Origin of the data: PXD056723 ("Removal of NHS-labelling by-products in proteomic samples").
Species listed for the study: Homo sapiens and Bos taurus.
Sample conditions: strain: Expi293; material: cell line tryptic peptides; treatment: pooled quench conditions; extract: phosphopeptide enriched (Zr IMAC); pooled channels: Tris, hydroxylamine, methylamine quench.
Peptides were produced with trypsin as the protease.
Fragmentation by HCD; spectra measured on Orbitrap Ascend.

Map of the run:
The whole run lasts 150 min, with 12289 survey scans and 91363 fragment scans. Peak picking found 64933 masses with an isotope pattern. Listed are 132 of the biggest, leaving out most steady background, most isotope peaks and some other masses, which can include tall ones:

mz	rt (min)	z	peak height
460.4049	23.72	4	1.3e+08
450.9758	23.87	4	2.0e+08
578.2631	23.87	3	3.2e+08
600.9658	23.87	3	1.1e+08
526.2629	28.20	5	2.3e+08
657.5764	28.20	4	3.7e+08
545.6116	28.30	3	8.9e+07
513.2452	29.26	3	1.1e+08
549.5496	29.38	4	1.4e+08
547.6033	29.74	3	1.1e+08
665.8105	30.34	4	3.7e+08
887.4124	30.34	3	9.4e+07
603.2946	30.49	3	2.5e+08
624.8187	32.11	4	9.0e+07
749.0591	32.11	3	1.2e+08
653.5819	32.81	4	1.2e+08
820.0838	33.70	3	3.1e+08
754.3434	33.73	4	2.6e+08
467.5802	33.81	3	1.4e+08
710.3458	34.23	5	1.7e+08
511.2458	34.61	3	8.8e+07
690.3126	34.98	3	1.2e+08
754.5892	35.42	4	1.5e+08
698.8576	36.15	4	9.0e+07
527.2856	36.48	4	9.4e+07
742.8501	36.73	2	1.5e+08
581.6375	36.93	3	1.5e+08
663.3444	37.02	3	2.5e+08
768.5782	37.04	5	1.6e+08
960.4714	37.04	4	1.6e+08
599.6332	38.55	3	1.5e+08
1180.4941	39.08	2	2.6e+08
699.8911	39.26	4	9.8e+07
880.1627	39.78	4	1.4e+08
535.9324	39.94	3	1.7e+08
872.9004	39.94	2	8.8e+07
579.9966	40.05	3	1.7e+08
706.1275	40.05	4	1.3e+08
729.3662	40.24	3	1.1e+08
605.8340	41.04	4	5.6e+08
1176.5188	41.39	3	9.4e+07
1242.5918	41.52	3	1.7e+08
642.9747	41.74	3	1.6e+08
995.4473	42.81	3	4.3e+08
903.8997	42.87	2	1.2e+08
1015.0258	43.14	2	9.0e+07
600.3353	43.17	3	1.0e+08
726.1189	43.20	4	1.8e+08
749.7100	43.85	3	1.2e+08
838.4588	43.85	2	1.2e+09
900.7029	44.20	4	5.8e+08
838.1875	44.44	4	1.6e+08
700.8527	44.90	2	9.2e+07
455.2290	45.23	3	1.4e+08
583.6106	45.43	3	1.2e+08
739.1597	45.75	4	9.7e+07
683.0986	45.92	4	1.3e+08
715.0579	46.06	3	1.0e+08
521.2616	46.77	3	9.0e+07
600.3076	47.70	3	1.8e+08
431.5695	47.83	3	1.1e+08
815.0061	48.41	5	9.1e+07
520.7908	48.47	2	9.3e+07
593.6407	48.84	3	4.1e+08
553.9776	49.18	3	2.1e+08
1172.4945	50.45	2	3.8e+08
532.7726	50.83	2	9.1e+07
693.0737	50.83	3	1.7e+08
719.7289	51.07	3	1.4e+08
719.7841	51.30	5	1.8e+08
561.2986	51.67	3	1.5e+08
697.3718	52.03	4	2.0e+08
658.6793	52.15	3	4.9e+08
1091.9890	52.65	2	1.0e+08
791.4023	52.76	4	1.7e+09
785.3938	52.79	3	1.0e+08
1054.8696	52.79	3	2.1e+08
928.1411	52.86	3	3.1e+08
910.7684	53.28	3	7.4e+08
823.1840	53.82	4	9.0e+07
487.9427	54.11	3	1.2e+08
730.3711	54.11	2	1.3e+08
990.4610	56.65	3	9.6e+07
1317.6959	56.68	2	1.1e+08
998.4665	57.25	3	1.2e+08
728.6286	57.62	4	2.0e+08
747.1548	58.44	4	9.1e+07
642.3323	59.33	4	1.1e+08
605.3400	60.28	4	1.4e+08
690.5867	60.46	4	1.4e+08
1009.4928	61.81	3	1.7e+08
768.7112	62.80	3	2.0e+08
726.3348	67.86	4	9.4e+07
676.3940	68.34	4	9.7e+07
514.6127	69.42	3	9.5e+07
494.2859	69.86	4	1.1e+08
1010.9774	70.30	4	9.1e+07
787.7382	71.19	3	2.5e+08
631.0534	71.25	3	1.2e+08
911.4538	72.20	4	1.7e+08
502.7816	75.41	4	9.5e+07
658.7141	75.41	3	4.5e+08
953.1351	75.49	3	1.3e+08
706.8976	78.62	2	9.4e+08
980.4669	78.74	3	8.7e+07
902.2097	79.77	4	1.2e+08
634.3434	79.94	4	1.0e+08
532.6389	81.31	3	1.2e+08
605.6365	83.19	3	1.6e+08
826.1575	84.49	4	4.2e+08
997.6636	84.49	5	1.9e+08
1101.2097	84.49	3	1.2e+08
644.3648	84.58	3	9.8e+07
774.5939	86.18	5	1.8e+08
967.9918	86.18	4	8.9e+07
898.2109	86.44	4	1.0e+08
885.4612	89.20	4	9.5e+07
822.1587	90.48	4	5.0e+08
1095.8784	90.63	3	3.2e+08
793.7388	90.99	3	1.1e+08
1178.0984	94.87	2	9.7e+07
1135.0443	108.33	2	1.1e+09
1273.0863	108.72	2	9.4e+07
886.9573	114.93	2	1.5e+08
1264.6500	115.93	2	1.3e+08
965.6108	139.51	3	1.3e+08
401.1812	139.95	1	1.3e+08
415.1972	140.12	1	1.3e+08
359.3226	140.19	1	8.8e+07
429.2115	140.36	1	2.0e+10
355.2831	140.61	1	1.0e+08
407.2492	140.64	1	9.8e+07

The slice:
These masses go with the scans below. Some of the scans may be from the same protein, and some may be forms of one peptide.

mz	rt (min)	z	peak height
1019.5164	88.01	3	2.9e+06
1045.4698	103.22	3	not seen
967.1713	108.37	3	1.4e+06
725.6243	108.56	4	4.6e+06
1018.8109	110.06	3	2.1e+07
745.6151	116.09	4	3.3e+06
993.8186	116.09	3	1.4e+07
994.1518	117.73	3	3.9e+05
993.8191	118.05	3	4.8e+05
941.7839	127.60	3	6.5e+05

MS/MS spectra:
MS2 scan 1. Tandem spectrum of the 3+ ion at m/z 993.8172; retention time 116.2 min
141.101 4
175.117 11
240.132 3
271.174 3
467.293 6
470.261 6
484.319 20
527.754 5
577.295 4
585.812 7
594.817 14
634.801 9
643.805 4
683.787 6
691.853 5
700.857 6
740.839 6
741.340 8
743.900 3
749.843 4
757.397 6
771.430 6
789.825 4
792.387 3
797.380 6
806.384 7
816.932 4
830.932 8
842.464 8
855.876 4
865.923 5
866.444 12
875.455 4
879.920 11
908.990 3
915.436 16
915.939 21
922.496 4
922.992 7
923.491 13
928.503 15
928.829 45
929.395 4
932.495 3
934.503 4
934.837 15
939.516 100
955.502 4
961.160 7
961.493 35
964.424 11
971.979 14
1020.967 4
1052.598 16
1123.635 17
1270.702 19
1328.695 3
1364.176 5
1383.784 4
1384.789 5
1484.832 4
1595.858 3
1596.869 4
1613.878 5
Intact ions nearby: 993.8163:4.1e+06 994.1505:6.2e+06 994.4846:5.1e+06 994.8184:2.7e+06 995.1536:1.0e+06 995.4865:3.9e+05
Matched peaks:
| m/z | ion |
|---|---|
| 175.12 | y1 +R |
| 484.32 | y4 +PVI |
| 771.43 | y7 +ASE |
| 842.46 | y8 +A |
| 939.52 | y9 +P |
| 470.26 | y9^2 |
| 1052.60 | y10 +L |
| 1123.64 | y11 +A |
| 1270.70 | y12 +F |
| 1383.78 | y13 +L |
| 1484.83 | y14 +T |
| 1613.88 | y15 +E |
| 683.79 | b9^2 |
| 964.42 | b14^2 |
| 1020.97 | b15^2 +L |
| 271.17 | y2-17 |
| 467.29 | y4-17 |
| 922.50 | y9-17 |
| 1595.86 | y15-18 |
| 527.75 | b7-98^2 |
| 634.80 | b9-98^2 |
| 749.84 | b11-98^2 |
| 789.83 | b11-18^2 |
| 806.38 | b12-98^2 |
| 879.92 | b13-98^2 |
| 915.44 | b14-98^2 |
| 971.98 | b15-98^2 |
| 961.16 | precursor-98^3 |
| 240.13 | internal PAA |
| 915.94 | b14-98^2+i |
| 1384.79 | y13+i |
| 1596.87 | y15-18+i |
Interpretation: [TMTpro]-RRGSS[Phospho]GS[Phospho]VDETLFALPAASEPVIR (low); else [TMTpro]-RRGS[Phospho]SGS[Phospho]VDETLFALPAASEPVIR (very low); else [TMTpro]-RRGS[Phospho]S[Phospho]GSVDETLFALPAASEPVIR (very low)
Positional isomers that this scan does not fully resolve.

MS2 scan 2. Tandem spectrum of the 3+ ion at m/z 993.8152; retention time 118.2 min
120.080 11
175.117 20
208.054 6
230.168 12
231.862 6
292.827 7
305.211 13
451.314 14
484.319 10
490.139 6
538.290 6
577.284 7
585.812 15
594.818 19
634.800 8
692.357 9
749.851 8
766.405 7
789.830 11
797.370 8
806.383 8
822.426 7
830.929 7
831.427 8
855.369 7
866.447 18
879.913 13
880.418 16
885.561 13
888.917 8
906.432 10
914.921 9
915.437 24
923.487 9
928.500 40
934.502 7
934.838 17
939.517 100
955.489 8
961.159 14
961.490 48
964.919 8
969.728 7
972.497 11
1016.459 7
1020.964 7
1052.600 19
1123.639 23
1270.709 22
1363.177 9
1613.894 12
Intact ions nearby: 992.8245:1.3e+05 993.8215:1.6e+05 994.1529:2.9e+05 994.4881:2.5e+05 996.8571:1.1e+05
Matched peaks:
| m/z | ion |
|---|---|
| 175.12 | y1 +R |
| 484.32 | y4 +PVI |
| 939.52 | y9 |
| 1052.60 | y10 +L |
| 1123.64 | y11 +A |
| 1270.71 | y12 +F |
| 1613.89 | y15 +ETL |
| 855.37 | b12^2 |
| 1020.96 | b15^2 +FAL |
| 577.28 | b8-98^2 |
| 634.80 | b9-98^2 |
| 749.85 | b11-98^2 |
| 789.83 | b11-18^2 |
| 806.38 | b12-98^2 |
| 879.91 | b13-98^2 |
| 915.44 | b14-98^2 |
| 961.16 | precursor-98^3 |
| 120.08 | imm(F) |
| 305.21 | tag ion |
| 880.42 | b13-98^2+i |
| 961.49 | precursor-98^3+i |
Interpretation: [TMTpro]-RRGSS[Phospho]GS[Phospho]VDETLFALPAASEPVIR (very low); else [TMTpro]-RRGS[Phospho]SGS[Phospho]VDETLFALPAASEPVIR (very low); else [TMTpro]-RRGS[Phospho]S[Phospho]GSVDETLFALPAASEPVIR (very low)
Positional isomers that this scan does not fully resolve.

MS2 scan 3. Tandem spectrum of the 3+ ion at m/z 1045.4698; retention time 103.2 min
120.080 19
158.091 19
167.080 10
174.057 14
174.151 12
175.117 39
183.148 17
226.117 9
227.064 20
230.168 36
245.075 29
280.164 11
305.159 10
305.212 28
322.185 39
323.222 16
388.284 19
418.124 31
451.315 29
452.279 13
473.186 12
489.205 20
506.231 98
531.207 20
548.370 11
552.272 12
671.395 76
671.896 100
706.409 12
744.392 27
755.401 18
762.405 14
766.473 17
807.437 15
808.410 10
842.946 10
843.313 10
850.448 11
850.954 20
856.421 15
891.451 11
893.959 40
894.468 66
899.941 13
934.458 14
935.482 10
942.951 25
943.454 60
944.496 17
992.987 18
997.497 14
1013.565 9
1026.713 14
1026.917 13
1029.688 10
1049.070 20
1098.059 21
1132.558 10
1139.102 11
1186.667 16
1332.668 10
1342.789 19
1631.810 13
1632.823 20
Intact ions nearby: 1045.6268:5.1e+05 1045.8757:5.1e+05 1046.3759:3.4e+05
Matched peaks:
| m/z | ion |
|---|---|
| 451.32 | y1 +K[TMTpro] |
| 766.47 | y4 +PAF |
| 671.40 | y9^2 |
| 942.95 | y14^2 |
| 174.06 | b1 +[Acetyl]-M |
| 418.12 | b3 +ED |
| 531.21 | b4 +L |
| 850.45 | y13-98^2 |
| 893.96 | y14-98^2 |
| 843.31 | b7-98 |
| 473.19 | internal EDLD |
| 120.08 | imm(F) |
| 305.21 | tag ion |
| 671.90 | y9^2+i |
| 850.95 | y13-98^2+i |
| 894.47 | y14-98^2+i |
Interpretation: [Acetyl]-MEDLDQS[Phospho]PLVSSSDS[Phospho]PPRPQPAFK[TMTpro] (very low); else [Acetyl]-MEDLDQS[Phospho]PLVSS[Phospho]SDSPPRPQPAFK[TMTpro] (very low); else [Acetyl]-MEDLDQS[Phospho]PLVSSS[Phospho]DSPPRPQPAFK[TMTpro] (very low)
Positional isomers that this scan does not fully resolve.

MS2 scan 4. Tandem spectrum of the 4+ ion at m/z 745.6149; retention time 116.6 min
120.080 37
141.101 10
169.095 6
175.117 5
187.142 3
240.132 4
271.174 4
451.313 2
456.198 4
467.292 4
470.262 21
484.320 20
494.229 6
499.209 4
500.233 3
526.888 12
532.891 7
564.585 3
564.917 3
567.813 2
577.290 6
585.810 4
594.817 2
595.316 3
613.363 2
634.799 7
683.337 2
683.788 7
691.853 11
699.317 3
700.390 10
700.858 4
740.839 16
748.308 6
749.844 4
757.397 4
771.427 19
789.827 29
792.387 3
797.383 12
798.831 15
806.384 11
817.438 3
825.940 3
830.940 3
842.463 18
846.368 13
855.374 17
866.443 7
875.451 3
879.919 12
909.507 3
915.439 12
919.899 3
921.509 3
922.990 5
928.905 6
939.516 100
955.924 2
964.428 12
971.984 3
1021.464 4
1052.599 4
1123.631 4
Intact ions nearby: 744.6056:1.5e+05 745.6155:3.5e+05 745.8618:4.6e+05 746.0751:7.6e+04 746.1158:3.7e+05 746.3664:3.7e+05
Matched peaks:
| m/z | ion |
|---|---|
| 175.12 | y1 +R |
| 484.32 | y4 +PVI |
| 613.36 | y5 +E |
| 700.39 | y6 +S |
| 771.43 | y7 +A |
| 842.46 | y8 +A |
| 939.52 | y9 +P |
| 470.26 | y9^2 |
| 1052.60 | y10 +L |
| 1123.63 | y11 +A |
| 683.79 | b9^2 |
| 456.20 | b9^3 |
| 748.31 | b10^2 +E |
| 499.21 | b10^3 |
| 798.83 | b11^2 +T |
| 532.89 | b11^3 |
| 855.37 | b12^2 +L |
| 928.91 | b13^2 +F |
| 964.43 | b14^2 +A |
| 271.17 | y2-17 |
| 467.29 | y4-17 |
| 921.51 | y9-18 |
| 577.29 | b8-98^2 |
| 634.80 | b9-98^2 |
| 699.32 | b10-98^2 |
| 749.84 | b11-98^2 |
| 789.83 | b11-18^2 |
| 806.38 | b12-98^2 |
| 846.37 | b12-18^2 |
| 879.92 | b13-98^2 |
| 919.90 | b13-18^2 |
| 915.44 | b14-98^2 |
| 971.98 | b15-98^2 |
| 141.10 | internal PA-28 |
| 169.10 | internal PA |
| 240.13 | internal PAA |
| 120.08 | imm(F) |
Interpretation: [TMTpro]-RRGSS[Phospho]GS[Phospho]VDETLFALPAASEPVIR (very low); else [TMTpro]-RRGS[Phospho]S[Phospho]GSVDETLFALPAASEPVIR (very low); else [TMTpro]-RRGS[Phospho]SGS[Phospho]VDETLFALPAASEPVIR (very low)
Positional isomers that this scan does not fully resolve.

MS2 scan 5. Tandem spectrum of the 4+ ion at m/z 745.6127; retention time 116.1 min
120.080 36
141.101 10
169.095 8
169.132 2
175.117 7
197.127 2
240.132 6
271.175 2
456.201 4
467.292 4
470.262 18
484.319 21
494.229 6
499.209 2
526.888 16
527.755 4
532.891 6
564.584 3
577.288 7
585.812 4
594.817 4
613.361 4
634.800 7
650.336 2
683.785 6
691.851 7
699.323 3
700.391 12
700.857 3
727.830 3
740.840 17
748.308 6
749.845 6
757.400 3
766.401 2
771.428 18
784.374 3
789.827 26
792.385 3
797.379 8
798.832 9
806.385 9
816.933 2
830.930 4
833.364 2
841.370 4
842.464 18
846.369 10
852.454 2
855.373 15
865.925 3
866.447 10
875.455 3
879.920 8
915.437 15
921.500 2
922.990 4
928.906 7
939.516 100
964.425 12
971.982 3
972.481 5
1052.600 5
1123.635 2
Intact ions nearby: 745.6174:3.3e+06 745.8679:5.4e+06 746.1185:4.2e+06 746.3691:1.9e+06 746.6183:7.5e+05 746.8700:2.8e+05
Matched peaks:
| m/z | ion |
|---|---|
| 175.12 | y1 +R |
| 484.32 | y4 +PVI |
| 613.36 | y5 +E |
| 700.39 | y6 +S |
| 771.43 | y7 +A |
| 842.46 | y8 +A |
| 939.52 | y9 +P |
| 470.26 | y9^2 |
| 1052.60 | y10 +L |
| 1123.64 | y11 +A |
| 683.79 | b9^2 |
| 748.31 | b10^2 +E |
| 499.21 | b10^3 |
| 798.83 | b11^2 +T |
| 532.89 | b11^3 |
| 855.37 | b12^2 +L |
| 928.91 | b13^2 +F |
| 964.43 | b14^2 +A |
| 271.18 | y2-17 |
| 467.29 | y4-17 |
| 921.50 | y9-18 |
| 527.76 | b7-98^2 |
| 577.29 | b8-98^2 |
| 634.80 | b9-98^2 |
| 699.32 | b10-98^2 |
| 749.85 | b11-98^2 |
| 789.83 | b11-18^2 |
| 806.39 | b12-98^2 |
| 846.37 | b12-18^2 |
| 879.92 | b13-98^2 |
| 915.44 | b14-98^2 |
| 971.98 | b15-98^2 |
| 141.10 | internal PA-28 |
| 169.10 | internal PA |
| 169.13 | internal PV-28 |
| 197.13 | internal PV |
| 240.13 | internal PAA |
| 456.20 | internal PAASE |
| 120.08 | imm(F) |
| 972.48 | b15-98^2+i |
Interpretation: [TMTpro]-RRGS[Phospho]S[Phospho]GSVDETLFALPAASEPVIR (very low); else [TMTpro]-RRGSS[Phospho]GS[Phospho]VDETLFALPAASEPVIR (very low); else [TMTpro]-RRGS[Phospho]SGS[Phospho]VDETLFALPAASEPVIR (very low)
Positional isomers that this scan does not fully resolve.

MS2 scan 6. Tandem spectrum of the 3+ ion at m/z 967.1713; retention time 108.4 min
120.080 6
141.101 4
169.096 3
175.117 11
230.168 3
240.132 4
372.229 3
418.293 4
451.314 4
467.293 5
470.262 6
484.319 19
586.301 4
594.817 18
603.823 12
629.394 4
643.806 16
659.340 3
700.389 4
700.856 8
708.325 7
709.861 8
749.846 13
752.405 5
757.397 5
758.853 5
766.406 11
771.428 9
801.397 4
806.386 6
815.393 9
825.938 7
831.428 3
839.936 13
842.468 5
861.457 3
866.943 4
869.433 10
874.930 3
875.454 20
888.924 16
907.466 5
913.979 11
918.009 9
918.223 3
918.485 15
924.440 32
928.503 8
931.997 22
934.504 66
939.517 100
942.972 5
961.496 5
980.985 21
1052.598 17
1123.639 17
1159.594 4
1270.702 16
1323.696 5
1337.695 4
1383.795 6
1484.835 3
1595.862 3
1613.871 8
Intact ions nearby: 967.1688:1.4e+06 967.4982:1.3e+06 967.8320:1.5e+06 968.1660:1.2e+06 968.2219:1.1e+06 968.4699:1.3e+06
Matched peaks:
| m/z | ion |
|---|---|
| 175.12 | y1 +R |
| 484.32 | y4 +PVI |
| 700.39 | y6 +SE |
| 771.43 | y7 +A |
| 842.47 | y8 +A |
| 939.52 | y9 +P |
| 470.26 | y9^2 |
| 1052.60 | y10 +L |
| 1123.64 | y11 +A |
| 1270.70 | y12 +F |
| 1383.80 | y13 +L |
| 1484.84 | y14 +T |
| 1613.87 | y15 +E |
| 643.81 | b9^2 |
| 708.33 | b10^2 +E |
| 758.85 | b11^2 +T |
| 815.39 | b12^2 +L |
| 888.92 | b13^2 +F |
| 924.44 | b14^2 +A |
| 980.99 | b15^2 +L |
| 467.29 | y4-17 |
| 1595.86 | y15-18 |
| 372.23 | b4-98^2 |
| 594.82 | b9-98^2 |
| 659.34 | b10-98^2 |
| 709.86 | b11-98^2 |
| 749.85 | b11-18^2 |
| 766.41 | b12-98^2 |
| 806.39 | b12-18^2 |
| 839.94 | b13-98^2 |
| 875.45 | b14-98^2 |
| 932.00 | b15-98^2 |
| 1159.59 | b20-98^2 |
| 934.50 | precursor-98^3 |
| 141.10 | internal PA-28 |
| 169.10 | internal PA |
| 240.13 | internal PAA |
| 120.08 | imm(F) |
Interpretation: [TMTpro]-RRGS[Phospho]SGSVDETLFALPAASEPVIR (low); else [TMTpro]-RRGSSGS[Phospho]VDETLFALPAASEPVIR (very low); else [TMTpro]-RRGSS[Phospho]GSVDETLFALPAASEPVIR (very low)
Positional isomers that this scan does not fully resolve.

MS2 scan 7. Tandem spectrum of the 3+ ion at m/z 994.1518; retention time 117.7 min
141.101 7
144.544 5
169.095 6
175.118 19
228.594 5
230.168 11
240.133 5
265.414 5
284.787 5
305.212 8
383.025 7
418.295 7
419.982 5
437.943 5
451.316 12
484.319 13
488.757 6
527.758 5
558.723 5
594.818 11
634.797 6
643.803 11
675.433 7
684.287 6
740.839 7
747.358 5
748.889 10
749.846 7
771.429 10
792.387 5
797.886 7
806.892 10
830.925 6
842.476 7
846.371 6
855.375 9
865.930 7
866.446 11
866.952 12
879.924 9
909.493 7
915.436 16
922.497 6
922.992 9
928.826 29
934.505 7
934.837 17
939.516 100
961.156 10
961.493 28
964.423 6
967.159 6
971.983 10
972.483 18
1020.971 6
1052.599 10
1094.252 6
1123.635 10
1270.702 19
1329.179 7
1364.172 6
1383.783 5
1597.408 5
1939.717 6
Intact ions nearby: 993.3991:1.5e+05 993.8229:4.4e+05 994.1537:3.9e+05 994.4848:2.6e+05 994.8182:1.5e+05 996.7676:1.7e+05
Matched peaks:
| m/z | ion |
|---|---|
| 175.12 | y1 +R |
| 484.32 | y4 +PVI |
| 771.43 | y7 +ASE |
| 939.52 | y9 +PA |
| 1052.60 | y10 +L |
| 1123.64 | y11 +A |
| 1270.70 | y12 +F |
| 1383.78 | y13 +L |
| 643.80 | b9^2 |
| 855.38 | b12^2 +ET[Phospho]L |
| 964.42 | b14^2 +FA |
| 1020.97 | b15^2 +L |
| 922.50 | y9-17 |
| 527.76 | b7-18^2 |
| 594.82 | b9-98^2 |
| 634.80 | b9-18^2 |
| 749.85 | b11-98^2 |
| 846.37 | b12-18^2 |
| 879.92 | b13-98^2 |
| 915.44 | b14-98^2 |
| 971.98 | b15-98^2 |
| 961.16 | precursor-98^3 |
| 141.10 | internal PA-28 |
| 169.10 | internal PA |
| 240.13 | internal PAA |
| 305.21 | tag ion |
| 961.49 | precursor-98^3+i |
| 972.48 | b15-98^2+i |
Interpretation: [TMTpro]-RRGSSGS[Phospho]VDET[Phospho]LFALPAASEPVIR selected as M+1 (very low); else [TMTpro]-RRGSS[Phospho]GSVDET[Phospho]LFALPAASEPVIR selected as M+1 (very low); else [TMTpro]-RRGS[Phospho]SGSVDET[Phospho]LFALPAASEPVIR selected as M+1 (very low); else [TMTpro]-RRGSS[Phospho]GS[Phospho]VDETLFALPAASEPVIR selected as M+1 (very low)
Positional isomers that this scan does not fully resolve.

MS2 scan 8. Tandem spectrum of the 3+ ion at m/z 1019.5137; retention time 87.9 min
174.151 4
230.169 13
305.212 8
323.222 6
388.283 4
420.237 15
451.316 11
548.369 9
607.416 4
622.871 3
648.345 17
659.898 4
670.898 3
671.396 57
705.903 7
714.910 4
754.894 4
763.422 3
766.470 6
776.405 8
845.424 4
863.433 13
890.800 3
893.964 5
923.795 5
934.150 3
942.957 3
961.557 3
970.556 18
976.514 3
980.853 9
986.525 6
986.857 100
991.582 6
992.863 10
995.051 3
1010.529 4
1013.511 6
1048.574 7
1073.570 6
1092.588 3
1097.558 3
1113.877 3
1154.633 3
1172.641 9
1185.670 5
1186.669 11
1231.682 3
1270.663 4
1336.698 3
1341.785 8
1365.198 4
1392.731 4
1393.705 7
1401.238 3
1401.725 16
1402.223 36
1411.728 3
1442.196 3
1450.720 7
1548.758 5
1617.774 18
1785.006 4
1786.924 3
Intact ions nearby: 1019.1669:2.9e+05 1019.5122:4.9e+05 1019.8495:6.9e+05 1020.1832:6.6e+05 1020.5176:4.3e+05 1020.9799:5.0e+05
Matched peaks:
| m/z | ion |
|---|---|
| 451.32 | y1 +K[TMTpro] |
| 766.47 | y4 +PAF |
| 991.58 | y6 +PQ |
| 622.87 | y8^2 +PR |
| 1341.79 | y9 +P |
| 671.40 | y9^2 |
| 754.89 | y10^2 +S[Phospho] |
| 942.96 | y14^2 |
| 1097.56 | y17^2 +PLV |
| 420.24 | b1 +[TMTpro]-D |
| 648.35 | b3 +LD |
| 776.41 | b4 +Q |
| 863.43 | b5 +S |
| 1073.57 | b7 +PL |
| 1172.64 | b8 +V |
| 1548.76 | b12 |
| 705.90 | y10-98^2 |
| 763.42 | y11-98^2 |
| 1786.92 | y14-98 |
| 893.96 | y14-98^2 |
| 1048.57 | y17-98^2 |
| 845.42 | b5-18 |
| 1154.63 | b8-18 |
| 1617.77 | b13-98 |
| 986.86 | precursor-98^3 |
| 1013.51 | precursor-18^3 |
| 305.21 | tag ion |
Interpretation: [TMTpro]-DLDQSPLVSSSDS[Phospho]PPRPQPAFK[TMTpro] (high)

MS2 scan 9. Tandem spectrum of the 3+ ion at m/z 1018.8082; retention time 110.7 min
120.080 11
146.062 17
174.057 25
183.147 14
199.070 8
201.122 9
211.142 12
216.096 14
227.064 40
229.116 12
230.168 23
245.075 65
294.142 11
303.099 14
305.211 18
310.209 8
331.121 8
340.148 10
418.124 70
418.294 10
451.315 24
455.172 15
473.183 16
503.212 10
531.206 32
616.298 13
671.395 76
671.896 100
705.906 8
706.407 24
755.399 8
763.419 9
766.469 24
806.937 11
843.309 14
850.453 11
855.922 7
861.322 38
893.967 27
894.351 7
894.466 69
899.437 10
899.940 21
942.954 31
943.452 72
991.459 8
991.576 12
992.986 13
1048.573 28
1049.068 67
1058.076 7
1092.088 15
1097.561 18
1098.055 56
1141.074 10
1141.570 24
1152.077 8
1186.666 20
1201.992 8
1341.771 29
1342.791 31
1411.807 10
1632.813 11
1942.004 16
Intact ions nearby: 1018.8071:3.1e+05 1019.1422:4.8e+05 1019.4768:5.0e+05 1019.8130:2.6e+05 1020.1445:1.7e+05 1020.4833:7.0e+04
Compared with scan 8, the neutral mass is about 2.12 Da lighter. Shared peaks include scan 8's y1, y4, y6, y9, y9^2, y14^2 and y17^2. Moved by the same mass: scan 8's b1 to 418.12 (b3 here), b5 to 861.32 (b7 here).
Matched peaks:
| m/z | ion |
|---|---|
| 451.32 | y1 +K[TMTpro] |
| 766.47 | y4 +PAF |
| 991.58 | y6 +PQ |
| 1341.77 | y9 +PPR |
| 671.40 | y9^2 |
| 855.92 | y12^2 +SDS[Phospho] |
| 899.44 | y13^2 +S |
| 942.95 | y14^2 +S |
| 1097.56 | y17^2 +PLV |
| 1141.07 | y18^2 +S |
| 174.06 | b1 +[Acetyl]-M |
| 303.10 | b2 +E |
| 418.12 | b3 +D |
| 531.21 | b4 +L |
| 861.32 | b7 +DQS |
| 705.91 | y10-98^2 |
| 763.42 | y11-98^2 |
| 806.94 | y12-98^2 |
| 850.45 | y13-98^2 |
| 893.97 | y14-98^2 |
| 1048.57 | y17-98^2 |
| 1092.09 | y18-98^2 |
| 843.31 | b7-18 |
| 146.06 | a1 |
| 503.21 | a4 |
| 310.21 | internal PLV |
| 331.12 | internal DQS |
| 473.18 | internal EDLD |
| 120.08 | imm(F) |
| 305.21 | tag ion |
| 671.90 | y9^2+i |
| 899.94 | y13^2+i |
| 1049.07 | y17-98^2+i |
| 1141.57 | y18^2+i |
Interpretation: [Acetyl]-MEDLDQSPLVSSSDS[Phospho]PPRPQPAFK[TMTpro] (high)

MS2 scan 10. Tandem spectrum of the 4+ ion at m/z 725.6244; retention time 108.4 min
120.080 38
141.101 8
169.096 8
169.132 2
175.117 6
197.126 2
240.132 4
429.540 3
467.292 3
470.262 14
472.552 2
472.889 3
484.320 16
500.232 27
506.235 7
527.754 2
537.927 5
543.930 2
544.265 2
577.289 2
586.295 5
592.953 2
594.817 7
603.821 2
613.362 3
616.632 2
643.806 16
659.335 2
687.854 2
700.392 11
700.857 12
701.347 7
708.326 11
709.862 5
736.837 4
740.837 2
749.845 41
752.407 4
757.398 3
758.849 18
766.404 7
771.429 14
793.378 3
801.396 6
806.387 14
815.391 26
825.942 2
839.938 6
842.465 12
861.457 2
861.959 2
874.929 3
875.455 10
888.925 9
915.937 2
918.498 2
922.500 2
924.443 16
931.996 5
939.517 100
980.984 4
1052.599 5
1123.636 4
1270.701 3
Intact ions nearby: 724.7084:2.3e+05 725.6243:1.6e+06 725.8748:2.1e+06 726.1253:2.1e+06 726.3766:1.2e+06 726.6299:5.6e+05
Matched peaks:
| m/z | ion |
|---|---|
| 175.12 | y1 +R |
| 484.32 | y4 +PVI |
| 613.36 | y5 +E |
| 700.39 | y6 +S |
| 771.43 | y7 +A |
| 842.47 | y8 +A |
| 939.52 | y9 +P |
| 470.26 | y9^2 |
| 1052.60 | y10 +L |
| 1123.64 | y11 +A |
| 1270.70 | y12 +F |
| 586.30 | b8^2 |
| 643.81 | b9^2 +D |
| 429.54 | b9^3 |
| 708.33 | b10^2 +E |
| 472.55 | b10^3 |
| 758.85 | b11^2 +T |
| 506.24 | b11^3 |
| 815.39 | b12^2 +L |
| 543.93 | b12^3 |
| 888.93 | b13^2 +F |
| 592.95 | b13^3 |
| 924.44 | b14^2 +A |
| 616.63 | b14^3 |
| 980.98 | b15^2 +L |
| 467.29 | y4-17 |
| 527.75 | b7-18^2 |
| 577.29 | b8-18^2 |
| 594.82 | b9-98^2 |
| 659.34 | b10-98^2 |
| 709.86 | b11-98^2 |
| 749.85 | b11-18^2 |
| 766.40 | b12-98^2 |
| 806.39 | b12-18^2 |
| 839.94 | b13-98^2 |
| 875.46 | b14-98^2 |
| 915.94 | b14-17^2 |
| 932.00 | b15-98^2 |
| 141.10 | internal PA-28 |
| 169.10 | internal PA |
| 169.13 | internal PV-28 |
| 197.13 | internal PV |
| 240.13 | internal PAA |
| 120.08 | imm(F) |
| 472.89 | b10^3+i |
| 544.27 | b12^3+i |
Interpretation: [TMTpro]-RRGSSGS[Phospho]VDETLFALPAASEPVIR (low); else [TMTpro]-RRGSS[Phospho]GSVDETLFALPAASEPVIR (very low); else [TMTpro]-RRGS[Phospho]SGSVDETLFALPAASEPVIR (very low)
Positional isomers that this scan does not fully resolve.

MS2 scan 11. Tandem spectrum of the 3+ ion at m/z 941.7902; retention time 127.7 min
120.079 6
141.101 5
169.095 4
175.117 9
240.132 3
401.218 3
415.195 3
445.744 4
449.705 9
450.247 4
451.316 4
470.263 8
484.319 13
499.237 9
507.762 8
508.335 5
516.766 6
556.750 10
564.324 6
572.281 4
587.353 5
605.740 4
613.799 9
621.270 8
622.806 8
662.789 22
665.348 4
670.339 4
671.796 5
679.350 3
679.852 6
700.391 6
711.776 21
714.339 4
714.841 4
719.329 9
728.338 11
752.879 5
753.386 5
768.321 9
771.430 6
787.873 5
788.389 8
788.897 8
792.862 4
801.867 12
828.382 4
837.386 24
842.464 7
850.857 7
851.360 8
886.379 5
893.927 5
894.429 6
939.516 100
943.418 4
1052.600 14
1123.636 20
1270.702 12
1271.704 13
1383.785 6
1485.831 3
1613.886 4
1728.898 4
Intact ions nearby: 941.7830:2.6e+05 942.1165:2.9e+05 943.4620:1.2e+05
Matched peaks:
| m/z | ion |
|---|---|
| 175.12 | y1 +R |
| 484.32 | y4 +PVI |
| 700.39 | y6 +SE |
| 771.43 | y7 +A |
| 842.46 | y8 +A |
| 939.52 | y9 +P |
| 470.26 | y9^2 |
| 1052.60 | y10 +L |
| 1123.64 | y11 +A |
| 1270.70 | y12 +F |
| 1383.79 | y13 +L |
| 1613.89 | y15 +ET |
| 1728.90 | y16 +D |
| 415.20 | b5^2 |
| 605.74 | b8^2 +S[Phospho]VD |
| 850.86 | b12^2 |
| 886.38 | b13^2 +A |
| 587.35 | b3-98 |
| 449.71 | b6-98^2 |
| 499.24 | b7-98^2 |
| 556.75 | b8-98^2 |
| 621.27 | b9-98^2 |
| 671.80 | b10-98^2 |
| 711.78 | b10-18^2 |
| 728.34 | b11-98^2 |
| 768.32 | b11-18^2 |
| 801.87 | b12-98^2 |
| 837.39 | b13-98^2 |
| 893.93 | b14-98^2 |
| 141.10 | internal PA-28 |
| 169.10 | internal PA |
| 240.13 | internal PAA |
| 120.08 | imm(F) |
| 851.36 | b12^2+i |
| 894.43 | b14-98^2+i |
| 1271.70 | y12+i |
Interpretation: [TMTpro]-RGS[Phospho]SGS[Phospho]VDETLFALPAASEPVIR (low); else [TMTpro]-RGSS[Phospho]GS[Phospho]VDETLFALPAASEPVIR (very low); else [TMTpro]-RGS[Phospho]S[Phospho]GSVDETLFALPAASEPVIR (very low)
Positional isomers that this scan does not fully resolve.

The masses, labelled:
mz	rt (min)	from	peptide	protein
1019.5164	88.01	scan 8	[TMTpro]-DLDQSPLVSSSDS[Phospho]PPRPQPAFK[TMTpro]	RTN4
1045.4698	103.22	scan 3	[Acetyl]-MEDLDQS[Phospho]PLVSSSDS[Phospho]PPRPQPAFK[TMTpro] (site uncertain)	RTN4
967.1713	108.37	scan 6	[TMTpro]-RRGS[Phospho]SGSVDETLFALPAASEPVIR (site uncertain)	RTN4
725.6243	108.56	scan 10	[TMTpro]-RRGSSGS[Phospho]VDETLFALPAASEPVIR (site uncertain)	RTN4
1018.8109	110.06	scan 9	[Acetyl]-MEDLDQSPLVSSSDS[Phospho]PPRPQPAFK[TMTpro]	RTN4
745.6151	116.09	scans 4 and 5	[TMTpro]-RRGSS[Phospho]GS[Phospho]VDETLFALPAASEPVIR (site uncertain)	RTN4
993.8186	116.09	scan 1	[TMTpro]-RRGSS[Phospho]GS[Phospho]VDETLFALPAASEPVIR (site uncertain)	RTN4
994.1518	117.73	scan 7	[TMTpro]-RRGSSGS[Phospho]VDET[Phospho]LFALPAASEPVIR selected as M+1 (only a guess)	RTN4, if the peptide is right
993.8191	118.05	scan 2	[TMTpro]-RRGSS[Phospho]GS[Phospho]VDETLFALPAASEPVIR (site uncertain)	RTN4
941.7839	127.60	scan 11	[TMTpro]-RGS[Phospho]SGS[Phospho]VDETLFALPAASEPVIR (site uncertain)	RTN4

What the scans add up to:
- Scans 1, 2, 3, 4, 5, 6, 8, 9, 10 and 11: 4 peptides of Reticulon-4 (RTN4, Q9NQC3). These scans cover residues 1-24 and 178-201 of its 1192 residues. Scan 7 may belong here too.